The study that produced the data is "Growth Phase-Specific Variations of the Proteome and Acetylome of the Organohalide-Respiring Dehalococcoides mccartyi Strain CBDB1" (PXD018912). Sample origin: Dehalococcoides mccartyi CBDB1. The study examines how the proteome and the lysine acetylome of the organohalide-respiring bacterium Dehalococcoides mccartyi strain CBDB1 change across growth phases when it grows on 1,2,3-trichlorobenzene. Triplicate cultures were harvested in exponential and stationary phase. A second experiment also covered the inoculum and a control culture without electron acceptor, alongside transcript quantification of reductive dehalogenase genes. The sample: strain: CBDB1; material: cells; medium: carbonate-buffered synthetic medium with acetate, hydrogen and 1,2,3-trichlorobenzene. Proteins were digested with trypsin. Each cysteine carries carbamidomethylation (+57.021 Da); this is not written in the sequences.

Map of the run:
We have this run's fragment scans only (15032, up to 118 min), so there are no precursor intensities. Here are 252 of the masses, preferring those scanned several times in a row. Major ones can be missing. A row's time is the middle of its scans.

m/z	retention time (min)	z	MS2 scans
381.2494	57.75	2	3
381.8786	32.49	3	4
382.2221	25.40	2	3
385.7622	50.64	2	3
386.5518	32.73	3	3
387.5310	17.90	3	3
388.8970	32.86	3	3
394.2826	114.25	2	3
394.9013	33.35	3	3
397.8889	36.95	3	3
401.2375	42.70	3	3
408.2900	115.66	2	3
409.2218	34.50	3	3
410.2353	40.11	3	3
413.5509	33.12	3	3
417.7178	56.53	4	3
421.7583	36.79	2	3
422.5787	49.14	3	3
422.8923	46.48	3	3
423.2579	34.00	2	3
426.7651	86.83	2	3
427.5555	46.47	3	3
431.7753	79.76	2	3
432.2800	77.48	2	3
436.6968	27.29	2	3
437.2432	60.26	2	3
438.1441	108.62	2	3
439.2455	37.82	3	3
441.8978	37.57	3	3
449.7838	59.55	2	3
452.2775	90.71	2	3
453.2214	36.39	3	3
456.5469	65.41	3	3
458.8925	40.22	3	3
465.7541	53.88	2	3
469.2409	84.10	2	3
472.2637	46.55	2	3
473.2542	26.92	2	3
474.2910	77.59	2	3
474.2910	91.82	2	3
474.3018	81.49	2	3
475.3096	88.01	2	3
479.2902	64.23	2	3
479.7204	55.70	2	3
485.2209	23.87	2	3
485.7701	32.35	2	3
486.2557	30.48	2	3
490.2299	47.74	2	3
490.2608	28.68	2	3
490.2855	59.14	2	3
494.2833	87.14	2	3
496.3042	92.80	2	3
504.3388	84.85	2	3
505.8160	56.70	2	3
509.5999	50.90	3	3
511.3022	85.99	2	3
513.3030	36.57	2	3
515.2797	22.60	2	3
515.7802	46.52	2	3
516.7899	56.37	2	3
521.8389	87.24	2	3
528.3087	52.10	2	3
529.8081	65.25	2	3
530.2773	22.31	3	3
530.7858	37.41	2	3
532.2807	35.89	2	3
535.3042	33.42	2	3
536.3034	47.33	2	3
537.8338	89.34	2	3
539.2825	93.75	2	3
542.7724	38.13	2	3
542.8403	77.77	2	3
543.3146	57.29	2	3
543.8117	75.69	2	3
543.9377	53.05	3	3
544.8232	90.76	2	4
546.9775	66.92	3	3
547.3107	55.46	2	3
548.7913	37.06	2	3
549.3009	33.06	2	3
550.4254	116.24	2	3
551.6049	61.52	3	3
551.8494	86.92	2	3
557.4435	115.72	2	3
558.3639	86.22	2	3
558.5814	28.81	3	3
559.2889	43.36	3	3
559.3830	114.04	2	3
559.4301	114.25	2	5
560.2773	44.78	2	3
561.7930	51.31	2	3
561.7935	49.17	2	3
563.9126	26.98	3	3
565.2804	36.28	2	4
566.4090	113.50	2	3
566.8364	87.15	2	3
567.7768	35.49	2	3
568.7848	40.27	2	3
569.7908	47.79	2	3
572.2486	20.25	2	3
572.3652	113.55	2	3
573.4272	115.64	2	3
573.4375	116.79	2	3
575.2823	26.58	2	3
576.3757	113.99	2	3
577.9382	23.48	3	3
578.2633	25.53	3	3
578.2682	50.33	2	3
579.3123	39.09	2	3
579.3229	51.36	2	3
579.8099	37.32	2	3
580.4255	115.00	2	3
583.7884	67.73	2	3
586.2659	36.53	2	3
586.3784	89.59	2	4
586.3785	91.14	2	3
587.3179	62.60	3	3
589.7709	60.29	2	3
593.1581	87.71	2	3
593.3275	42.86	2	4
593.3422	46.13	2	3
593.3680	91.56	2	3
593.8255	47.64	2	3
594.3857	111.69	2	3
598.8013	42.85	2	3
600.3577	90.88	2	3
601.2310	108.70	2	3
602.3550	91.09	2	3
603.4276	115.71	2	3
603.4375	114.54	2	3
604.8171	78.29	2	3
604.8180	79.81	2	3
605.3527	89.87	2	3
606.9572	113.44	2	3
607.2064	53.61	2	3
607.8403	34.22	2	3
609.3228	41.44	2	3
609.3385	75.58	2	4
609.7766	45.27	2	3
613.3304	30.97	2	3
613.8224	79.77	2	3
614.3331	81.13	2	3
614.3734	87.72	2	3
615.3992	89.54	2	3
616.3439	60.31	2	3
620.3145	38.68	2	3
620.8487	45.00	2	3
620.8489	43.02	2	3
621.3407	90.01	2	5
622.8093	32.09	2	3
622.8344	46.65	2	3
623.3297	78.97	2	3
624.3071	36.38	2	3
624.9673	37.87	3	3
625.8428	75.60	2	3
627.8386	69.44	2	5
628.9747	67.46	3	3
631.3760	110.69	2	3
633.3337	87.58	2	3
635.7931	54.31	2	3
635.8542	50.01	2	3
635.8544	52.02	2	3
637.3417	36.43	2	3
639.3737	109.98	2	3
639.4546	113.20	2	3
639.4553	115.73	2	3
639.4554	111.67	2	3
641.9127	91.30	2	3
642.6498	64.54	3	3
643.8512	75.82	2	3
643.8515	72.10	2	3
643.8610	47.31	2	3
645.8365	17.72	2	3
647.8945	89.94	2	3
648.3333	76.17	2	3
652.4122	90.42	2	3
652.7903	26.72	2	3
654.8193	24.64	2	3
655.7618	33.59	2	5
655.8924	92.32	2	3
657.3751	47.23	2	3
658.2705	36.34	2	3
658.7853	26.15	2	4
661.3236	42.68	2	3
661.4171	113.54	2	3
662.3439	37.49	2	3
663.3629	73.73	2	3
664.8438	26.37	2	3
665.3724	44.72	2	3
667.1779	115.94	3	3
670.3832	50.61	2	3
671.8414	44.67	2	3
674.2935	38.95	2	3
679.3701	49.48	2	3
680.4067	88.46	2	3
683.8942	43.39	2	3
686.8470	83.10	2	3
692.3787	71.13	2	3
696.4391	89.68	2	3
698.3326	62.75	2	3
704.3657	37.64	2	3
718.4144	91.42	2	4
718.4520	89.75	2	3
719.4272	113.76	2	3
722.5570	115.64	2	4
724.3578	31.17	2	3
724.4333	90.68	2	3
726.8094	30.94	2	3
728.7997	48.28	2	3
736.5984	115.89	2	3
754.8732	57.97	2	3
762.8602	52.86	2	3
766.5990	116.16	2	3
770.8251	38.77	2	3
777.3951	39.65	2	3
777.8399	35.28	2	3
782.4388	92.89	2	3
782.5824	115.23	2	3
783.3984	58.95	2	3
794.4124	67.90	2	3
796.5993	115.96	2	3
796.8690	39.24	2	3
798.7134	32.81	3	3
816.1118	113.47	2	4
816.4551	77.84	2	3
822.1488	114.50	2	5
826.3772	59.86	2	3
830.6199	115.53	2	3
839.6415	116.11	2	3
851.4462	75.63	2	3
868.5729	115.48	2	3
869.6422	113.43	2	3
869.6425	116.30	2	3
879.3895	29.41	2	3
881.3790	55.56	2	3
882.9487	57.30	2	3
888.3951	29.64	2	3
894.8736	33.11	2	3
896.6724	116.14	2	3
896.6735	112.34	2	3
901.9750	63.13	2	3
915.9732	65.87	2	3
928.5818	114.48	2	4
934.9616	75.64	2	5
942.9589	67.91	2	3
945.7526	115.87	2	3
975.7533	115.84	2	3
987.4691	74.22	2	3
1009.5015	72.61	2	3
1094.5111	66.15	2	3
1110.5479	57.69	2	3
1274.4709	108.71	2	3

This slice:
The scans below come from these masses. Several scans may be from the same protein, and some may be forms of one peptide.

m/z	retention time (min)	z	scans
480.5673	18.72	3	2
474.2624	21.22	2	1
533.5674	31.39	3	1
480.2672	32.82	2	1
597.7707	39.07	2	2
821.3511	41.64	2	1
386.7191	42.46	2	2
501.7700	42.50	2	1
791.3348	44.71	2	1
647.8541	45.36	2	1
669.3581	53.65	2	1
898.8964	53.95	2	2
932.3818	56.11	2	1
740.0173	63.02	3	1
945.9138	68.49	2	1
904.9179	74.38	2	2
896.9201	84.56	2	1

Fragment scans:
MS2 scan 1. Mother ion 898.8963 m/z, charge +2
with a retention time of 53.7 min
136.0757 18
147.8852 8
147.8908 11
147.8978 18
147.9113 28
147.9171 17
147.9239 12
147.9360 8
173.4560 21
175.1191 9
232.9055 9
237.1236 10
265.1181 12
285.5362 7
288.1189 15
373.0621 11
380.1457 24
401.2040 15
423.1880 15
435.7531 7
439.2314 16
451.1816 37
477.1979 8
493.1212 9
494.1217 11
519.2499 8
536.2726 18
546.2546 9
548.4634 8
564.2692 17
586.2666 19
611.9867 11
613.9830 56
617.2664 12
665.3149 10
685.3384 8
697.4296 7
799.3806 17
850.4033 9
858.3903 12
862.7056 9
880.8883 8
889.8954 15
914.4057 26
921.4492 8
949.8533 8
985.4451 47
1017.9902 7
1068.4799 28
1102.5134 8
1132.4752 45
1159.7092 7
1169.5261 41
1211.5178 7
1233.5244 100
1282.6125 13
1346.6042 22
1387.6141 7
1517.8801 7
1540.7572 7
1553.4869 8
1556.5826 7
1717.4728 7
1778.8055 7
Rank 1: YTDALTM[Oxidation]ADNVM[Oxidation]TYR
Assignment confidence: near certain
Protein: Glutamine synthetase, type I (glnA, A0A916KMQ5)
Annotated peaks: 175.12: y1 | 439.23: y3 | 586.27: y4 | 685.34: y5 | 799.38: y6 | 914.41: y7 | 985.45: y8 | 1132.48: y9 | 1233.52: y10 | 617.27: y10^2 | 1346.60: y11 | 265.12: b2 | 380.15: b3 | 451.18: b4 | 564.27: b5 | 665.31: b6 | 1211.52: b11 | 850.40: y7-64 | 921.45: y8-64 | 1068.48: y9-64 | 1169.53: y10-64 | 1282.61: y11-64 | 546.25: b5-18 | 237.12: a2 | 423.19: a4 | 536.27: a5 | 889.90: parent-18^2 | 288.12: internal TDA | 401.20: internal TDAL | 136.08: imm(Y)

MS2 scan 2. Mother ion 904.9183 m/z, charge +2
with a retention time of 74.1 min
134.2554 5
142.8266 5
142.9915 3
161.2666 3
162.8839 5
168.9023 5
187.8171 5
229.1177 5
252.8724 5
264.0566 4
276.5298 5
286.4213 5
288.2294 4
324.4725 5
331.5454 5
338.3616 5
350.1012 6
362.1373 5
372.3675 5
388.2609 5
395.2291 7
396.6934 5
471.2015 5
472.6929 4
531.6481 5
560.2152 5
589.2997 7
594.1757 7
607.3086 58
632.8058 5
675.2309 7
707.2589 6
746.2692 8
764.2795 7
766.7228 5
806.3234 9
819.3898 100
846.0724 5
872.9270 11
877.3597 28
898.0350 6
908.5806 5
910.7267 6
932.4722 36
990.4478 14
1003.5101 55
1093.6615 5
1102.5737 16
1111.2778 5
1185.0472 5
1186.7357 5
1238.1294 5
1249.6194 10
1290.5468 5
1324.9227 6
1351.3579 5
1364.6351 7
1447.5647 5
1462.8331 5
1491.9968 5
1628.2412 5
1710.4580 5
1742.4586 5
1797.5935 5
Rank 1: IDESDM[Oxidation]VALPDPDTFK
Assignment confidence: near certain
Protein: Glutamine synthetase, type I (glnA, A0A916KMQ5)
Annotated peaks: 395.23: y3 | 607.31: y5 | 819.39: y7 | 932.47: y8 | 1003.51: y9 | 1102.57: y10 | 1249.62: y11 | 1364.64: y12 | 229.12: b2 | 560.22: b5 | 707.26: b6 | 806.32: b7 | 877.36: b8 | 990.45: b9 | 589.30: y5-18 | 350.10: internal SDM[Oxidation] | 362.14: internal DM[Oxidation]V

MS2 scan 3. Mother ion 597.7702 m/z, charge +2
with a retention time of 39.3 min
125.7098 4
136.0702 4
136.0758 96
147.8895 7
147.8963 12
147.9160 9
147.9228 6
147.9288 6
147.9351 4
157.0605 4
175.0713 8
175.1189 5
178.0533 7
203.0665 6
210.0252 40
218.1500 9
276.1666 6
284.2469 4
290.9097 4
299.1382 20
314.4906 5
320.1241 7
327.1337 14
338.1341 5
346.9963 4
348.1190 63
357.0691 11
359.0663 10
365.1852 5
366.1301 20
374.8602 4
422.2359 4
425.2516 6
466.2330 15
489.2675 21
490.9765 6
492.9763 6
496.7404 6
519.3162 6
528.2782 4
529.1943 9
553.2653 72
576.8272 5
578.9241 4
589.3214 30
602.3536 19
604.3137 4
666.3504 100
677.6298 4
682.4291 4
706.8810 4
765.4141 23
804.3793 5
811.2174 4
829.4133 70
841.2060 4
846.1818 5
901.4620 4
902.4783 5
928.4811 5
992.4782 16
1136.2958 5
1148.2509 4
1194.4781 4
Rank 1: DSYYLSTM[Oxidation]AK
Assignment confidence: near certain
Protein: Glutamine synthetase, type I (glnA, A0A916KMQ5)
Annotated peaks: 218.15: y2 | 365.19: y3 | 466.23: y4 | 553.27: y5 | 666.35: y6 | 829.41: y7 | 992.48: y8 | 496.74: y8^2 | 203.07: b2 | 366.13: b3 | 529.19: b4 | 489.27: y5-64 | 602.35: y6-64 | 765.41: y7-64 | 928.48: y8-64 | 348.12: b3-18 | 175.07: a2 | 338.13: a3 | 299.14: internal YY-28 | 327.13: internal YY | 136.08: imm(Y)

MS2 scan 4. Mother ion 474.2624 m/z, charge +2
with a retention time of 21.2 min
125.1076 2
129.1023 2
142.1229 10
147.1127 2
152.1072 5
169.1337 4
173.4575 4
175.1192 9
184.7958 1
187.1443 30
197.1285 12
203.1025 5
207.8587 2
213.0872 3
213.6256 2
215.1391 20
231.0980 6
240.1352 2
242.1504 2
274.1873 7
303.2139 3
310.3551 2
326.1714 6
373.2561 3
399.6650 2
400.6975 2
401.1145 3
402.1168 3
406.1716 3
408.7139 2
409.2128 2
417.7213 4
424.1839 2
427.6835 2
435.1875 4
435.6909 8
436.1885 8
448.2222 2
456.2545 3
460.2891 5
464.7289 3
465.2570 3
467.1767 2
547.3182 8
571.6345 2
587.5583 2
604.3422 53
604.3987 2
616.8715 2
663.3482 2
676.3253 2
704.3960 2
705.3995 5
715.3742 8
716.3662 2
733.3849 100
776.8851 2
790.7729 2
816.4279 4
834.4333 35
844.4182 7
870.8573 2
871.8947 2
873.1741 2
Rank 1: LTEGSSVVR
Assignment confidence: near certain
Protein: Glutamine synthetase, type I (glnA, A0A916KMQ5)
Annotated peaks: 175.12: y1 | 274.19: y2 | 373.26: y3 | 460.29: y4 | 547.32: y5 | 604.34: y6 | 733.38: y7 | 834.43: y8 | 417.72: y8^2 | 215.14: b2 | 715.37: y7-18 | 816.43: y8-18 | 408.71: y8-18^2 | 197.13: b2-18 | 326.17: b3-18 | 187.14: a2 | 465.26: parent-18^2 | 203.10: internal TE-28 | 213.09: internal TE-18 | 231.10: internal TE | 409.21: y8-18^2 M+1

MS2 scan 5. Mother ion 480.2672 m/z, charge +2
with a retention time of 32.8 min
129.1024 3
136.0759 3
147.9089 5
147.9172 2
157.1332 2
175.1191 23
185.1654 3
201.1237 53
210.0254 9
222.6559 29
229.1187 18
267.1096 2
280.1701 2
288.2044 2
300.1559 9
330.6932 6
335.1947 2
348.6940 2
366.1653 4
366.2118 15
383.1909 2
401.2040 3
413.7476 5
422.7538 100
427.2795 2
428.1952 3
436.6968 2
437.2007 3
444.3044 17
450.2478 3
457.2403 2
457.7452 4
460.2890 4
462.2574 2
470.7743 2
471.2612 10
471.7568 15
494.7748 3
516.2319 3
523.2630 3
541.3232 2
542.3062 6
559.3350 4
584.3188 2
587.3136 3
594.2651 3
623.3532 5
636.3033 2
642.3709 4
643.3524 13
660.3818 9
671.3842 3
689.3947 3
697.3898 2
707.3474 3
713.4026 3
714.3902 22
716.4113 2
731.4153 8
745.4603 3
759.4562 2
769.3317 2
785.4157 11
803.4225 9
Rank 1: DLATDLRR
Assignment confidence: near certain
Protein: Glutamine synthetase, type I (glnA, A0A916KMQ5)
Annotated peaks: 175.12: y1 | 444.30: y3 | 559.34: y4 | 280.17: y4^2 | 660.38: y5 | 330.69: y5^2 | 731.42: y6 | 366.21: y6^2 | 422.75: y7^2 | 229.12: b2 | 300.16: b3 | 401.20: b4 | 516.23: b5 | 785.42: b7 | 427.28: y3-17 | 541.32: y4-18 | 542.31: y4-17 | 642.37: y5-18 | 643.35: y5-17 | 713.40: y6-18 | 714.39: y6-17 | 413.75: y7-18^2 | 383.19: b4-18 | 201.12: a2 | 471.26: parent-18^2 | 471.76: parent-17^2

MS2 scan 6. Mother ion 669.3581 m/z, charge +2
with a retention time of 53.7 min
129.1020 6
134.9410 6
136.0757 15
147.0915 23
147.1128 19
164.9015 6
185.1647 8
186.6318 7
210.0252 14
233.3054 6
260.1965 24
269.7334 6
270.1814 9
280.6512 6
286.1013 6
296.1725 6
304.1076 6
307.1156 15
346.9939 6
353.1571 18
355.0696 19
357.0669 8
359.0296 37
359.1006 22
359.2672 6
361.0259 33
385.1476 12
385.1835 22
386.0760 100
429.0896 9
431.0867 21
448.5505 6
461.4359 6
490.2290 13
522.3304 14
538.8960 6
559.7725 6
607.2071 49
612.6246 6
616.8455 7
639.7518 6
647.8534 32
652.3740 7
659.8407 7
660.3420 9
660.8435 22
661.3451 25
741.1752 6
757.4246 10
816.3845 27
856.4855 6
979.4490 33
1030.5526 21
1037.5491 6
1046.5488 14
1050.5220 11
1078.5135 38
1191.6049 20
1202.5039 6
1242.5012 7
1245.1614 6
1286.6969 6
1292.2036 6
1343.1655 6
Rank 1: [Carbamyl]-TRAESVEYVLK
Assignment confidence: toss-up
Protein: Glutamine synthetase, type I (glnA, A0A916KMQ5), if the peptide is right
Annotated peaks: 147.11: y1 | 260.20: y2 | 359.27: y3 | 522.33: y4 | 1037.55: y9 | 816.38: b7 | 979.45: b8 | 490.23: b8^2 | 1078.51: b9 | 1191.60: b10 | 129.10: y1-18 | 1050.52: a9 | 660.34: parent-18^2 | 660.84: parent-17^2 | 136.08: imm(Y) | 661.35: parent-17^2 M+1

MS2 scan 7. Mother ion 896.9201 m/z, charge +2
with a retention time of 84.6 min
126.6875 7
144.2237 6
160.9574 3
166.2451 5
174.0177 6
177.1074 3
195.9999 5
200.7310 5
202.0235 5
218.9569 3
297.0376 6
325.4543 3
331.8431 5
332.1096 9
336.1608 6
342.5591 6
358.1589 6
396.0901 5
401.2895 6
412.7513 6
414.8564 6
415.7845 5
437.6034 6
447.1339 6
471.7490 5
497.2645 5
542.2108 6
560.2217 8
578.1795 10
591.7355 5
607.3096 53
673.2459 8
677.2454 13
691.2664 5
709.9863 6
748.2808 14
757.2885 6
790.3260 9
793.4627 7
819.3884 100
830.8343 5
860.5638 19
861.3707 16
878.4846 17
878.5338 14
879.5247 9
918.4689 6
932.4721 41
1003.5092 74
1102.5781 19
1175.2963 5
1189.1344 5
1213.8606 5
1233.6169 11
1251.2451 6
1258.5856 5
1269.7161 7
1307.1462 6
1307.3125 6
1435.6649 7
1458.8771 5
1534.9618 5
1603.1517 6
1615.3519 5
Against scan 2, this peptide measures about 16.00 Da lighter. The peaks in common include scan 2's b5, y5, y7, y8, y9 and y10. Moved by the same mass: that scan's b6 to 691.27, b7 to 790.33, b8 to 861.37, y11 to 1233.62.
Rank 1: IDESDMVALPDPDTFK
Assignment confidence: very likely
Protein: Glutamine synthetase, type I (glnA, A0A916KMQ5)
Annotated peaks: 607.31: y5 | 819.39: y7 | 932.47: y8 | 1003.51: y9 | 1102.58: y10 | 1233.62: y11 | 1435.66: y13 | 358.16: b3 | 560.22: b5 | 691.27: b6 | 790.33: b7 | 861.37: b8 | 542.21: b5-18 | 673.25: b6-18 | 332.11: internal DES | 447.13: internal DESD

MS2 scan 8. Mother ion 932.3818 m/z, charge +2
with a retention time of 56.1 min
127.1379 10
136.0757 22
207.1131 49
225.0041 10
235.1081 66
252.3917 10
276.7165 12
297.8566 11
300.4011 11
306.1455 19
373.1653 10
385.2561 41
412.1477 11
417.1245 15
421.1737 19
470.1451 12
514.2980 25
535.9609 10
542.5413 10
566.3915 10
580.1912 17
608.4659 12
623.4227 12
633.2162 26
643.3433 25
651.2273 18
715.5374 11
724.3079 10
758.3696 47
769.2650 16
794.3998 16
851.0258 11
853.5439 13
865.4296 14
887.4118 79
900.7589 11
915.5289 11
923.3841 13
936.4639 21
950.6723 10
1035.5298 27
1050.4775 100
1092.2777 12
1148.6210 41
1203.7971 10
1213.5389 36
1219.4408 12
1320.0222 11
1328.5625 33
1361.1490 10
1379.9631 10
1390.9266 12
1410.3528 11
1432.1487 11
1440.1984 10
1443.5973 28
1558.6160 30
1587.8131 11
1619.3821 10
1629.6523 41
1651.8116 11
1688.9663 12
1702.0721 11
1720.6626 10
Rank 1: YAADDDYYEDEEPIR
Assignment confidence: near certain
Protein: ABC transporter associated protein with signal peptide, putative periplasmic substrate binding subunit (cbdbA772, A0A916KMB8)
Annotated peaks: 385.26: y3 | 514.30: y4 | 643.34: y5 | 758.37: y6 | 887.41: y7 | 1050.48: y8 | 1213.54: y9 | 1328.56: y10 | 1443.60: y11 | 1558.62: y12 | 1629.65: y13 | 235.11: b2 | 306.15: b3 | 421.17: b4 | 651.23: b6 | 633.22: b6-18 | 207.11: a2 | 923.38: parent-18^2 | 417.12: internal ADDD | 136.08: imm(Y)

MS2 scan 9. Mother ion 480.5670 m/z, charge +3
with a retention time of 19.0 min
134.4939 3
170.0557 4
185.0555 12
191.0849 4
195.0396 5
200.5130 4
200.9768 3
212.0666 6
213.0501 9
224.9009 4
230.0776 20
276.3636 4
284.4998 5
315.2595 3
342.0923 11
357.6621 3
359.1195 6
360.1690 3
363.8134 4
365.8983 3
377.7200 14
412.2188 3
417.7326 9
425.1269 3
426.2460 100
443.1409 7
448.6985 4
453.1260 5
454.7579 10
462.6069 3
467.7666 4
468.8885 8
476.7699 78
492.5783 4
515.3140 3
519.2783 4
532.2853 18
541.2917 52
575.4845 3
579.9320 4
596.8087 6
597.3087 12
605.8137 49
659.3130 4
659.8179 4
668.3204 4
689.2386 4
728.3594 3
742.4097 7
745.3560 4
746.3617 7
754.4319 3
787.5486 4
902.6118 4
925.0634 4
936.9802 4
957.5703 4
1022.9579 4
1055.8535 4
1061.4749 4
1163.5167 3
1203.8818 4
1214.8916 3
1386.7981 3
Rank 1: DNEETPPSARPAR
Assignment confidence: very likely
Protein: ABC transporter associated protein with signal peptide, putative periplasmic substrate binding subunit (cbdbA772, A0A916KMB8)
Annotated peaks: 754.43: y7 | 377.72: y7^2 | 426.25: y8^2 | 476.77: y9^2 | 541.29: y10^2 | 605.81: y11^2 | 230.08: b2 | 359.12: b3 | 417.73: y8-17^2 | 467.77: y9-18^2 | 532.29: y10-18^2 | 596.81: y11-18^2 | 212.07: b2-18 | 213.05: b2-17 | 342.09: b3-17

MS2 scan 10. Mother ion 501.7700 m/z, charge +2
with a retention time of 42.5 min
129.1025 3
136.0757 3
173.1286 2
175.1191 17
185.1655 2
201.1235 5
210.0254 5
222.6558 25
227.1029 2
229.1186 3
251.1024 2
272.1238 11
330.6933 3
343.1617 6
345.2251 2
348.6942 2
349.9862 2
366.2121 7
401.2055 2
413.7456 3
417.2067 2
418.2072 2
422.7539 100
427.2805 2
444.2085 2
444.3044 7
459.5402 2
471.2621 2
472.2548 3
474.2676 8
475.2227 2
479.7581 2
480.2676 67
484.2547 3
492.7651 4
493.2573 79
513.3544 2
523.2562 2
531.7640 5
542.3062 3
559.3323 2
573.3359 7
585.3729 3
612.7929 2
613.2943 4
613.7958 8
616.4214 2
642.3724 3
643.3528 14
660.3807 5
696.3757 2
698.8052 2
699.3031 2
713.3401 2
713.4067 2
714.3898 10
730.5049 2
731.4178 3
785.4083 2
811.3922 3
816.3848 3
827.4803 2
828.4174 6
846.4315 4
Compared with scan 5, the neutral mass is about 43.01 Da heavier. Recurring here: scan 5's y1, y3, y4, y5, y5^2, y6, y6^2 and y7^2. Shifted by that mass: that scan's b2 to 272.12, b3 to 343.16, b4 to 444.21, b7 to 828.42.
Rank 1: [Carbamyl]-DLATDLRR
Assignment confidence: very likely
Protein: Glutamine synthetase, type I (glnA, A0A916KMQ5)
Annotated peaks: 175.12: y1 | 444.30: y3 | 559.33: y4 | 660.38: y5 | 330.69: y5^2 | 731.42: y6 | 366.21: y6^2 | 422.75: y7^2 | 272.12: b2 | 343.16: b3 | 444.21: b4 | 828.42: b7 | 427.28: y3-17 | 542.31: y4-17 | 642.37: y5-18 | 643.35: y5-17 | 713.41: y6-18 | 714.39: y6-17 | 827.48: y7-17 | 413.75: y7-18^2 | 811.39: b7-17 | 492.77: parent-18^2 | 493.26: parent-17^2 | 201.12: internal DL-28 | 229.12: internal DL | 401.21: internal LATD

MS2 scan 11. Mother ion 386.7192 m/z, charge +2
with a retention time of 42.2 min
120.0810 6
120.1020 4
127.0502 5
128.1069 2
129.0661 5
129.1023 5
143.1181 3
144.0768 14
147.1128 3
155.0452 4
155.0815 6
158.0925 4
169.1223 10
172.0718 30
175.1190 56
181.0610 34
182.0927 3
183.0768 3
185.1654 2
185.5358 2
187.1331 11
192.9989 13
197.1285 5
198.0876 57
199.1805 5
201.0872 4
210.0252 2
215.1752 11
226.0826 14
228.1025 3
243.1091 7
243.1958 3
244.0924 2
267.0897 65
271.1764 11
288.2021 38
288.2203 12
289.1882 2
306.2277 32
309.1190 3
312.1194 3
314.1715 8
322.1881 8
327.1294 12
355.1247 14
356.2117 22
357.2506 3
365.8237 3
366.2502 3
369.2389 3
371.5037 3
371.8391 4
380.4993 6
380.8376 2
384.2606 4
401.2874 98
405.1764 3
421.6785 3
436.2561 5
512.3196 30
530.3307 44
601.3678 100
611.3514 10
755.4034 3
Rank 1: unidentified

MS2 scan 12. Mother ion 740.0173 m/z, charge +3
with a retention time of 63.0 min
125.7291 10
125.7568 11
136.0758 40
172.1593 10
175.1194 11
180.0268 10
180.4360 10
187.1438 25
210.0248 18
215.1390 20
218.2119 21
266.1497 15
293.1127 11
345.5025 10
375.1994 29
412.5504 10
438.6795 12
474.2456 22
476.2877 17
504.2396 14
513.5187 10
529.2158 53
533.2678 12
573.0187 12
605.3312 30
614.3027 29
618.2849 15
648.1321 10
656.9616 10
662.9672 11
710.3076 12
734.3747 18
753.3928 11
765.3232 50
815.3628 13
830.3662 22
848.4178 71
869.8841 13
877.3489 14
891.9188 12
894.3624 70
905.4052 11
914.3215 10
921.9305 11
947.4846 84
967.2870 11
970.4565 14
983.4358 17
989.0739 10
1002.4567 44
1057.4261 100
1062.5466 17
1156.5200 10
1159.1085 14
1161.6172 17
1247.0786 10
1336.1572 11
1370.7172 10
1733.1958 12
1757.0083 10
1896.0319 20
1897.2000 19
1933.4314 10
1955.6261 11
Rank 1: LTPPAPIEENVYEM[Oxidation]NEAER
Assignment confidence: near certain
Protein: Glutamine synthetase, type I (glnA, A0A916KMQ5)
Annotated peaks: 175.12: y1 | 375.20: y3 | 504.24: y4 | 618.28: y5 | 765.32: y6 | 894.36: y7 | 1057.43: y8 | 529.22: y8^2 | 869.88: y14^2 | 905.41: y15^2 | 1002.46: y17^2 | 215.14: b2 | 1062.55: b10 | 1161.62: b11 | 830.37: y7-64 | 438.68: y7-18^2 | 970.46: y17-64^2 | 187.14: a2 | 266.15: internal PPA | 293.11: internal YE | 476.29: internal PPAPI | 605.33: internal PPAPIE | 136.08: imm(Y)

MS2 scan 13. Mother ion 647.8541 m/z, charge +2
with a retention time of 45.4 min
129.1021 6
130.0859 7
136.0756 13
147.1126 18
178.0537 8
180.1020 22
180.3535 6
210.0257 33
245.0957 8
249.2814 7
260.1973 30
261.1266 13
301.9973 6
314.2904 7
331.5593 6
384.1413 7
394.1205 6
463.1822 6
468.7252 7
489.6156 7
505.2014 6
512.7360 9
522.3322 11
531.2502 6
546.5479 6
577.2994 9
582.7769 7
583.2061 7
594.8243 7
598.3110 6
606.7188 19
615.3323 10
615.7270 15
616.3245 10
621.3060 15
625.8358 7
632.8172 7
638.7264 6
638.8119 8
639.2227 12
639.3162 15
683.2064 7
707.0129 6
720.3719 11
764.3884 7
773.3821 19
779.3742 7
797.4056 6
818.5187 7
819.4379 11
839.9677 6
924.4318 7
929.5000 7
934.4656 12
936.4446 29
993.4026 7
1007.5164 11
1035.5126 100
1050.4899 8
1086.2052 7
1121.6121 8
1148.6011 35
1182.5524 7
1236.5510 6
Rank 1: TRAESVEYVLK
Assignment confidence: likely
Protein: Glutamine synthetase, type I (glnA, A0A916KMQ5), if the peptide is right
Annotated peaks: 147.11: y1 | 260.20: y2 | 522.33: y4 | 773.38: b7 | 936.44: b8 | 468.73: b8^2 | 1035.51: b9 | 1148.60: b10 | 129.10: y1-18 | 130.09: y1-17 | 1007.52: a9 | 136.08: imm(Y)
Apparently also in the isolation window: IM[Oxidation]TDVVSNCLK (2+, m/z 648.32): 261.13: b2 | 621.31: y5 | 720.37: y6 | 819.44: y7 | 934.47: y8 | 1182.55: y10

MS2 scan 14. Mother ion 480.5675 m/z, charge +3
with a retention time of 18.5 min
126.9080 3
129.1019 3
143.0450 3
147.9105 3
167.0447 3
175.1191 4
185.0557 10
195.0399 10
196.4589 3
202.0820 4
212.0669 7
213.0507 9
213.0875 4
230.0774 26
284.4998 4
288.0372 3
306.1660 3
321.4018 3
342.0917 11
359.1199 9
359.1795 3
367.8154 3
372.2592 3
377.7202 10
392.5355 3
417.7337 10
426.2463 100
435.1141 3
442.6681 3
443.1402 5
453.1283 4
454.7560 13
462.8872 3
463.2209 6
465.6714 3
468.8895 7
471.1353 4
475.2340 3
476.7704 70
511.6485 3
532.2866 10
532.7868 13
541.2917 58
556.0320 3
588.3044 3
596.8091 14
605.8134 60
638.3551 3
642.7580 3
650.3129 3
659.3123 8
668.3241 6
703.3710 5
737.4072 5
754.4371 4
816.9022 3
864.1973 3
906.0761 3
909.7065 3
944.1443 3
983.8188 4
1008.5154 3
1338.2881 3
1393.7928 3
The same precursor as scan 9. The peaks in common include that scan's b2, b3, y7, y7^2, y8^2, y9^2, y10^2 and y11^2.
Rank 1: DNEETPPSARPAR
Assignment confidence: near certain
Protein: ABC transporter associated protein with signal peptide, putative periplasmic substrate binding subunit (cbdbA772, A0A916KMB8)
Annotated peaks: 175.12: y1 | 754.44: y7 | 377.72: y7^2 | 426.25: y8^2 | 476.77: y9^2 | 541.29: y10^2 | 605.81: y11^2 | 230.08: b2 | 359.12: b3 | 737.41: y7-17 | 417.73: y8-17^2 | 532.29: y10-18^2 | 596.81: y11-18^2 | 212.07: b2-18 | 213.05: b2-17 | 342.09: b3-17 | 471.14: b4-17 | 202.08: a2 | 532.79: y10-18^2 M+1

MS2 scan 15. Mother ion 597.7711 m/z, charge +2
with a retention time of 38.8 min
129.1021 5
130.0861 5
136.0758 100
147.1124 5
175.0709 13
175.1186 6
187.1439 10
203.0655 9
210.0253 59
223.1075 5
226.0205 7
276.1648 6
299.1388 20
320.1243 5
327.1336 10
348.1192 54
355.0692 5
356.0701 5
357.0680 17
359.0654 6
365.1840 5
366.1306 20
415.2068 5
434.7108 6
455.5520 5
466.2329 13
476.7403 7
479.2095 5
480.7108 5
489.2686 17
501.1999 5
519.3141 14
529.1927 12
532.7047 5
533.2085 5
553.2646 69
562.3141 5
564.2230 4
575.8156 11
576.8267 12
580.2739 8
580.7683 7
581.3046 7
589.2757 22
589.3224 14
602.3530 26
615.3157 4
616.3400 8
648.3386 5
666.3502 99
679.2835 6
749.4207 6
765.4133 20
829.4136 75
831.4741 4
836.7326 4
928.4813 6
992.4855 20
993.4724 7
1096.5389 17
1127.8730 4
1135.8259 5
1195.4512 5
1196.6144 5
Same precursor as scan 3. Recurring here: scan 3's b3, b4, y3, y4, y5, y6, y7 and y8.
Rank 1: DSYYLSTM[Oxidation]AK
Assignment confidence: near certain
Protein: Glutamine synthetase, type I (glnA, A0A916KMQ5)
Annotated peaks: 147.11: y1 | 365.18: y3 | 466.23: y4 | 553.26: y5 | 666.35: y6 | 829.41: y7 | 415.21: y7^2 | 992.49: y8 | 203.07: b2 | 366.13: b3 | 529.19: b4 | 129.10: y1-18 | 130.09: y1-17 | 489.27: y5-64 | 602.35: y6-64 | 648.34: y6-18 | 765.41: y7-64 | 928.48: y8-64 | 348.12: b3-18 | 175.07: a2 | 501.20: a4 | 299.14: internal YY-28 | 327.13: internal YY | 136.08: imm(Y)

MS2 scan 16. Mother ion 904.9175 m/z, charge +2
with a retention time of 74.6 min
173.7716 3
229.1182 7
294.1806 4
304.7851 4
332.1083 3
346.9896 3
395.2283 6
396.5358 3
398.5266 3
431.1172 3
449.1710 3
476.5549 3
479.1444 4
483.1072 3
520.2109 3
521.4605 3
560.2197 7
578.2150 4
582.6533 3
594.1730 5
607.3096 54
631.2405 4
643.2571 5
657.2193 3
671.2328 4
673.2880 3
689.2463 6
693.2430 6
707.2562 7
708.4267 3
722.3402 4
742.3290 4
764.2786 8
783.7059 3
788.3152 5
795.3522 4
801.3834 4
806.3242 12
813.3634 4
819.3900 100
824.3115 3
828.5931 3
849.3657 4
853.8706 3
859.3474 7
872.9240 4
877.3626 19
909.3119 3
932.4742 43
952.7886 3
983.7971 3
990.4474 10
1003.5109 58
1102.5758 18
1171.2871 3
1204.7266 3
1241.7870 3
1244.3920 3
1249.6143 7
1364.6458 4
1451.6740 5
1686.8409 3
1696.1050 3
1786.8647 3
The same precursor as scan 2. Shared peaks include that scan's y3, y5, y7, y8, y9, y10, y11 and y12.
Rank 1: IDESDM[Oxidation]VALPDPDTFK
Assignment confidence: near certain
Protein: Glutamine synthetase, type I (glnA, A0A916KMQ5)
Annotated peaks: 294.18: y2 | 395.23: y3 | 607.31: y5 | 722.34: y6 | 819.39: y7 | 932.47: y8 | 1003.51: y9 | 1102.58: y10 | 1249.61: y11 | 1364.65: y12 | 1451.67: y13 | 229.12: b2 | 560.22: b5 | 707.26: b6 | 806.32: b7 | 877.36: b8 | 990.45: b9 | 801.38: y7-18 | 643.26: b6-64 | 689.25: b6-18 | 742.33: b7-64 | 788.32: b7-18 | 813.36: b8-64 | 859.35: b8-18 | 849.37: a8 | 872.92: parent-64^2 | 332.11: internal DES | 449.17: internal SDM[Oxidation]V | 479.14: internal ESDM[Oxidation] | 673.29: internal PDPDTF

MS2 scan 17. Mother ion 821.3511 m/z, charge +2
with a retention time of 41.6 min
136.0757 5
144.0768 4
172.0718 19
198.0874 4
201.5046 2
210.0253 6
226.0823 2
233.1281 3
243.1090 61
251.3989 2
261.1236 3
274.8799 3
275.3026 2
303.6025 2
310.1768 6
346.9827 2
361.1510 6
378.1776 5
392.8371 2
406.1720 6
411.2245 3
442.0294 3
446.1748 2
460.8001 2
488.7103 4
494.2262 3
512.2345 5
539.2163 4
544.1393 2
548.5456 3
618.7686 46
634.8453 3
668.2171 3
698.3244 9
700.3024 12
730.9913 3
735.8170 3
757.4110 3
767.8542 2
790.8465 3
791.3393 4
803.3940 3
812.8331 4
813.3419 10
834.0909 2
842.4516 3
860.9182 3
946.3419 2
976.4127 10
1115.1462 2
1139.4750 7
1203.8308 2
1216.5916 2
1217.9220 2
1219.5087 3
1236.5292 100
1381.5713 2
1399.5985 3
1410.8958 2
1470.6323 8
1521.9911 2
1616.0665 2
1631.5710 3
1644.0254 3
Rank 1: [Carbamyl]-QAYPYYDQHEER
Assignment confidence: very likely
Protein: ABC transporter associated protein with signal peptide, putative periplasmic substrate binding subunit (cbdbA772, A0A916KMB8)
Annotated peaks: 698.32: y5 | 813.34: y6 | 976.41: y7 | 488.71: y7^2 | 1139.48: y8 | 1236.53: y9 | 618.77: y9^2 | 1399.60: y10 | 700.30: y10^2 | 1470.63: y11 | 735.82: y11^2 | 172.07: b1 | 243.11: b2 | 406.17: b3 | 1219.51: y9-17 | 1381.57: y10-18 | 226.08: b2-17 | 144.08: a1 | 378.18: a3 | 812.83: parent-17^2 | 233.13: internal YP-28 | 261.12: internal YP | 539.22: internal PYYD | 136.08: imm(Y)

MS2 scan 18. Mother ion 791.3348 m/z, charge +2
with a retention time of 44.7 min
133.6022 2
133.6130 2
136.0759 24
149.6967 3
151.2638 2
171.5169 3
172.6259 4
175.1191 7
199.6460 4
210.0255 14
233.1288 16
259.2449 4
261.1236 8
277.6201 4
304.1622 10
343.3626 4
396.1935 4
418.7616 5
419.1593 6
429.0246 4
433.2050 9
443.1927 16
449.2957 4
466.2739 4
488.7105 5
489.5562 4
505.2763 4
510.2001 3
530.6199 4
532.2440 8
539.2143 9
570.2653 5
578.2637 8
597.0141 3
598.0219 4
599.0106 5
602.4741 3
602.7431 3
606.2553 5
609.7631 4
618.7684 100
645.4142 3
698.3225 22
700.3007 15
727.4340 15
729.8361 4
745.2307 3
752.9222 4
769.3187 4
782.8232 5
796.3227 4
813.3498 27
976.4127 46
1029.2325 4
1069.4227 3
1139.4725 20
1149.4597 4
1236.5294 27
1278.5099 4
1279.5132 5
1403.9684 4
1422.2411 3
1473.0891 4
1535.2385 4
Relative to scan 17, the neutral mass is about 60.03 Da lighter. The peaks in common include that scan's y5, y6, y7, y7^2, y8, y9, y9^2 and y10^2.
Rank 1: [Gln->pyro-Glu]-QAYPYYDQHEER
Assignment confidence: near certain
Protein: ABC transporter associated protein with signal peptide, putative periplasmic substrate binding subunit (cbdbA772, A0A916KMB8)
Annotated peaks: 175.12: y1 | 304.16: y2 | 433.21: y3 | 570.27: y4 | 698.32: y5 | 813.35: y6 | 976.41: y7 | 488.71: y7^2 | 1139.47: y8 | 1236.53: y9 | 618.77: y9^2 | 700.30: y10^2 | 443.19: b4 | 606.26: b5 | 769.32: b6 | 1149.46: b9 | 1278.51: b10 | 796.32: y6-17 | 609.76: y9-18^2 | 578.26: a5 | 782.82: parent-17^2 | 233.13: internal YP-28 | 261.12: internal YP | 539.21: internal PYYD | 136.08: imm(Y) | 1279.51: b10 M+1

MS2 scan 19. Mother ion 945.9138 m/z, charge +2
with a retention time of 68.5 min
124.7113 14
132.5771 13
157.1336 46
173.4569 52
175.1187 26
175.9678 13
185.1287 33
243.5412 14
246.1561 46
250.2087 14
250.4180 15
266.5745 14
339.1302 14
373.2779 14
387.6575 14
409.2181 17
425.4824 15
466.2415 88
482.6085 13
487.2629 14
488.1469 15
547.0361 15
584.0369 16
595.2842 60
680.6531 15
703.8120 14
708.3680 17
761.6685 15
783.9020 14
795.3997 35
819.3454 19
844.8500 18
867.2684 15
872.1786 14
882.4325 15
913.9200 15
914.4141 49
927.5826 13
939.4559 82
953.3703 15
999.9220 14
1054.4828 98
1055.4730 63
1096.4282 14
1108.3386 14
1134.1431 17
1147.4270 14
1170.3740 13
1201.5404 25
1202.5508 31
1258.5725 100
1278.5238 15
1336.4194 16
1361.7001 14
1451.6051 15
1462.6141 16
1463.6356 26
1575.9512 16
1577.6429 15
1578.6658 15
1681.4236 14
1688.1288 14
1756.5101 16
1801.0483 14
Rank 1: ALEDGM[Oxidation]GFDGSSIEGYAR
Assignment confidence: near certain
Protein: Glutamine synthetase, type I (glnA, A0A916KMQ5)
Annotated peaks: 175.12: y1 | 246.16: y2 | 409.22: y3 | 466.24: y4 | 595.28: y5 | 708.37: y6 | 795.40: y7 | 882.43: y8 | 939.46: y9 | 1054.48: y10 | 1201.54: y11 | 1258.57: y12 | 1462.61: y14 | 1577.64: y15 | 185.13: b2 | 1096.43: b11 | 844.85: y16-18^2 | 1278.52: b13-18 | 157.13: a2 | 913.92: parent-64^2 | 1202.55: y11 M+1

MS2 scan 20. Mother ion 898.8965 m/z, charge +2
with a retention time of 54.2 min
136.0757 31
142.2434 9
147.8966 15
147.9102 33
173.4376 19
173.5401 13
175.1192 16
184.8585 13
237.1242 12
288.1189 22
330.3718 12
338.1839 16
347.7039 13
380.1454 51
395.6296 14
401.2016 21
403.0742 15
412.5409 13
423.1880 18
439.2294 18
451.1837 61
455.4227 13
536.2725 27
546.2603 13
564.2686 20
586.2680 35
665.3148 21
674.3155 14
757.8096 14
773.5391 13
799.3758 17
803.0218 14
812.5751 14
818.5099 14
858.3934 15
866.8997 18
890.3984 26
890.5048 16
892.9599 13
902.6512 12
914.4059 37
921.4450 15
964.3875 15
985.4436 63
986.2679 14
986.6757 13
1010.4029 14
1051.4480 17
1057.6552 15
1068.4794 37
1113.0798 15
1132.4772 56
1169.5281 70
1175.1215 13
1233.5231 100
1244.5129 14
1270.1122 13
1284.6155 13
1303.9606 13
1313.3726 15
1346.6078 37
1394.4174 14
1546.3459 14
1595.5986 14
Same precursor as scan 1. Recurring here: that scan's y3, y4, y6, y7, y8, y9, y10 and y11.
Rank 1: YTDALTM[Oxidation]ADNVM[Oxidation]TYR
Assignment confidence: near certain
Protein: Glutamine synthetase, type I (glnA, A0A916KMQ5)
Annotated peaks: 175.12: y1 | 338.18: y2 | 439.23: y3 | 586.27: y4 | 799.38: y6 | 914.41: y7 | 985.44: y8 | 1132.48: y9 | 1233.52: y10 | 1346.61: y11 | 380.15: b3 | 451.18: b4 | 564.27: b5 | 665.31: b6 | 921.45: y8-64 | 1068.48: y9-64 | 1169.53: y10-64 | 546.26: b5-18 | 237.12: a2 | 423.19: a4 | 536.27: a5 | 866.90: parent-64^2 | 288.12: internal TDA | 401.20: internal TDAL | 136.08: imm(Y)

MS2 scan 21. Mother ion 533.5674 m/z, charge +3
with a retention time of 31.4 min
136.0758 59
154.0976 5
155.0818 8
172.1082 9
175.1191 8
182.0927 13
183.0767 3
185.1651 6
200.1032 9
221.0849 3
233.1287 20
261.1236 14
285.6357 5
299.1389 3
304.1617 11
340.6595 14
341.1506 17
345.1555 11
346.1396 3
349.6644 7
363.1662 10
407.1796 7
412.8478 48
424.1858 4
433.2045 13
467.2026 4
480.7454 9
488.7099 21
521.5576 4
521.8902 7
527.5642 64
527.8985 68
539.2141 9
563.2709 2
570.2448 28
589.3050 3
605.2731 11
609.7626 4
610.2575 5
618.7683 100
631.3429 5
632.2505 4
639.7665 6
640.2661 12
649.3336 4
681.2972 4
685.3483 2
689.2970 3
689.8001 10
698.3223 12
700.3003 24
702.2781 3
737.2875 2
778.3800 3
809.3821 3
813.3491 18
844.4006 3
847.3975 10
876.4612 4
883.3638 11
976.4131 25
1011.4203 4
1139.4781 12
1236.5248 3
Against scan 18, this peptide measures about 17.03 Da heavier. Shared peaks include that scan's y5, y6, y7, y7^2, y8, y9, y9^2 and y10^2.
Rank 1: QAYPYYDQHEER
Assignment confidence: near certain
Protein: ABC transporter associated protein with signal peptide, putative periplasmic substrate binding subunit (cbdbA772, A0A916KMB8)
Annotated peaks: 175.12: y1 | 304.16: y2 | 433.20: y3 | 285.64: y4^2 | 698.32: y5 | 349.66: y5^2 | 813.35: y6 | 407.18: y6^2 | 976.41: y7 | 488.71: y7^2 | 1139.48: y8 | 570.24: y8^2 | 1236.52: y9 | 618.77: y9^2 | 412.85: y9^3 | 700.30: y10^2 | 467.20: y10^3 | 200.10: b2 | 363.17: b3 | 681.30: y5-17 | 340.66: y5-18^2 | 341.15: y5-17^2 | 609.76: y9-18^2 | 610.26: y9-17^2 | 182.09: b2-18 | 183.08: b2-17 | 345.16: b3-18 | 346.14: b3-17 | 605.27: b5-18 | 883.36: b7-18 | 1011.42: b8-18 | 172.11: a2 | 527.56: parent-18^3 | 233.13: internal YP-28 | 261.12: internal YP | 424.19: internal YPY | 539.21: internal PYYD | 136.08: imm(Y) | 527.90: parent-18^3 M+1

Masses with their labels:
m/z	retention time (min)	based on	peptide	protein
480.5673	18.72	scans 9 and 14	DNEETPPSARPAR	cbdbA772
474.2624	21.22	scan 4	LTEGSSVVR	glnA
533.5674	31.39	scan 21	QAYPYYDQHEER	cbdbA772
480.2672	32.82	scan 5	DLATDLRR	glnA
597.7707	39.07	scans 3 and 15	DSYYLSTM[Oxidation]AK	glnA
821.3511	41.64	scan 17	[Carbamyl]-QAYPYYDQHEER	cbdbA772
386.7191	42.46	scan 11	no label	-
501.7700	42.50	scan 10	[Carbamyl]-DLATDLRR	glnA
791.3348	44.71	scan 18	[Gln->pyro-Glu]-QAYPYYDQHEER	cbdbA772
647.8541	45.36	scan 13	TRAESVEYVLK (uncertain)	glnA, if the peptide is right
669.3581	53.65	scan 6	[Carbamyl]-TRAESVEYVLK (uncertain)	glnA, if the peptide is right
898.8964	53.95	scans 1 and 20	YTDALTM[Oxidation]ADNVM[Oxidation]TYR	glnA
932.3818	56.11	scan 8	YAADDDYYEDEEPIR	cbdbA772
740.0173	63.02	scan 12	LTPPAPIEENVYEM[Oxidation]NEAER	glnA
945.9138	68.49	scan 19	ALEDGM[Oxidation]GFDGSSIEGYAR	glnA
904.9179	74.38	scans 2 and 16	IDESDM[Oxidation]VALPDPDTFK	glnA
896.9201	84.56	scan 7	IDESDMVALPDPDTFK	glnA

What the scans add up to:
- Scans 1, 2, 3, 4, 5, 7, 10, 12, 15, 16, 19 and 20: 7 peptides of Glutamine synthetase, type I (glnA, A0A916KMQ5). These scans cover residues 46-79, 159-166, 197-211, 259-268, 361-379 and 397-405 of its 443 residues. Scans 6 and 13 may belong here too.
- Scans 8, 9, 14, 17, 18 and 21: 3 peptides of ABC transporter associated protein with signal peptide, putative periplasmic substrate binding subunit (cbdbA772, A0A916KMB8). These scans cover residues 142-166 and 175-189 of its 243 residues.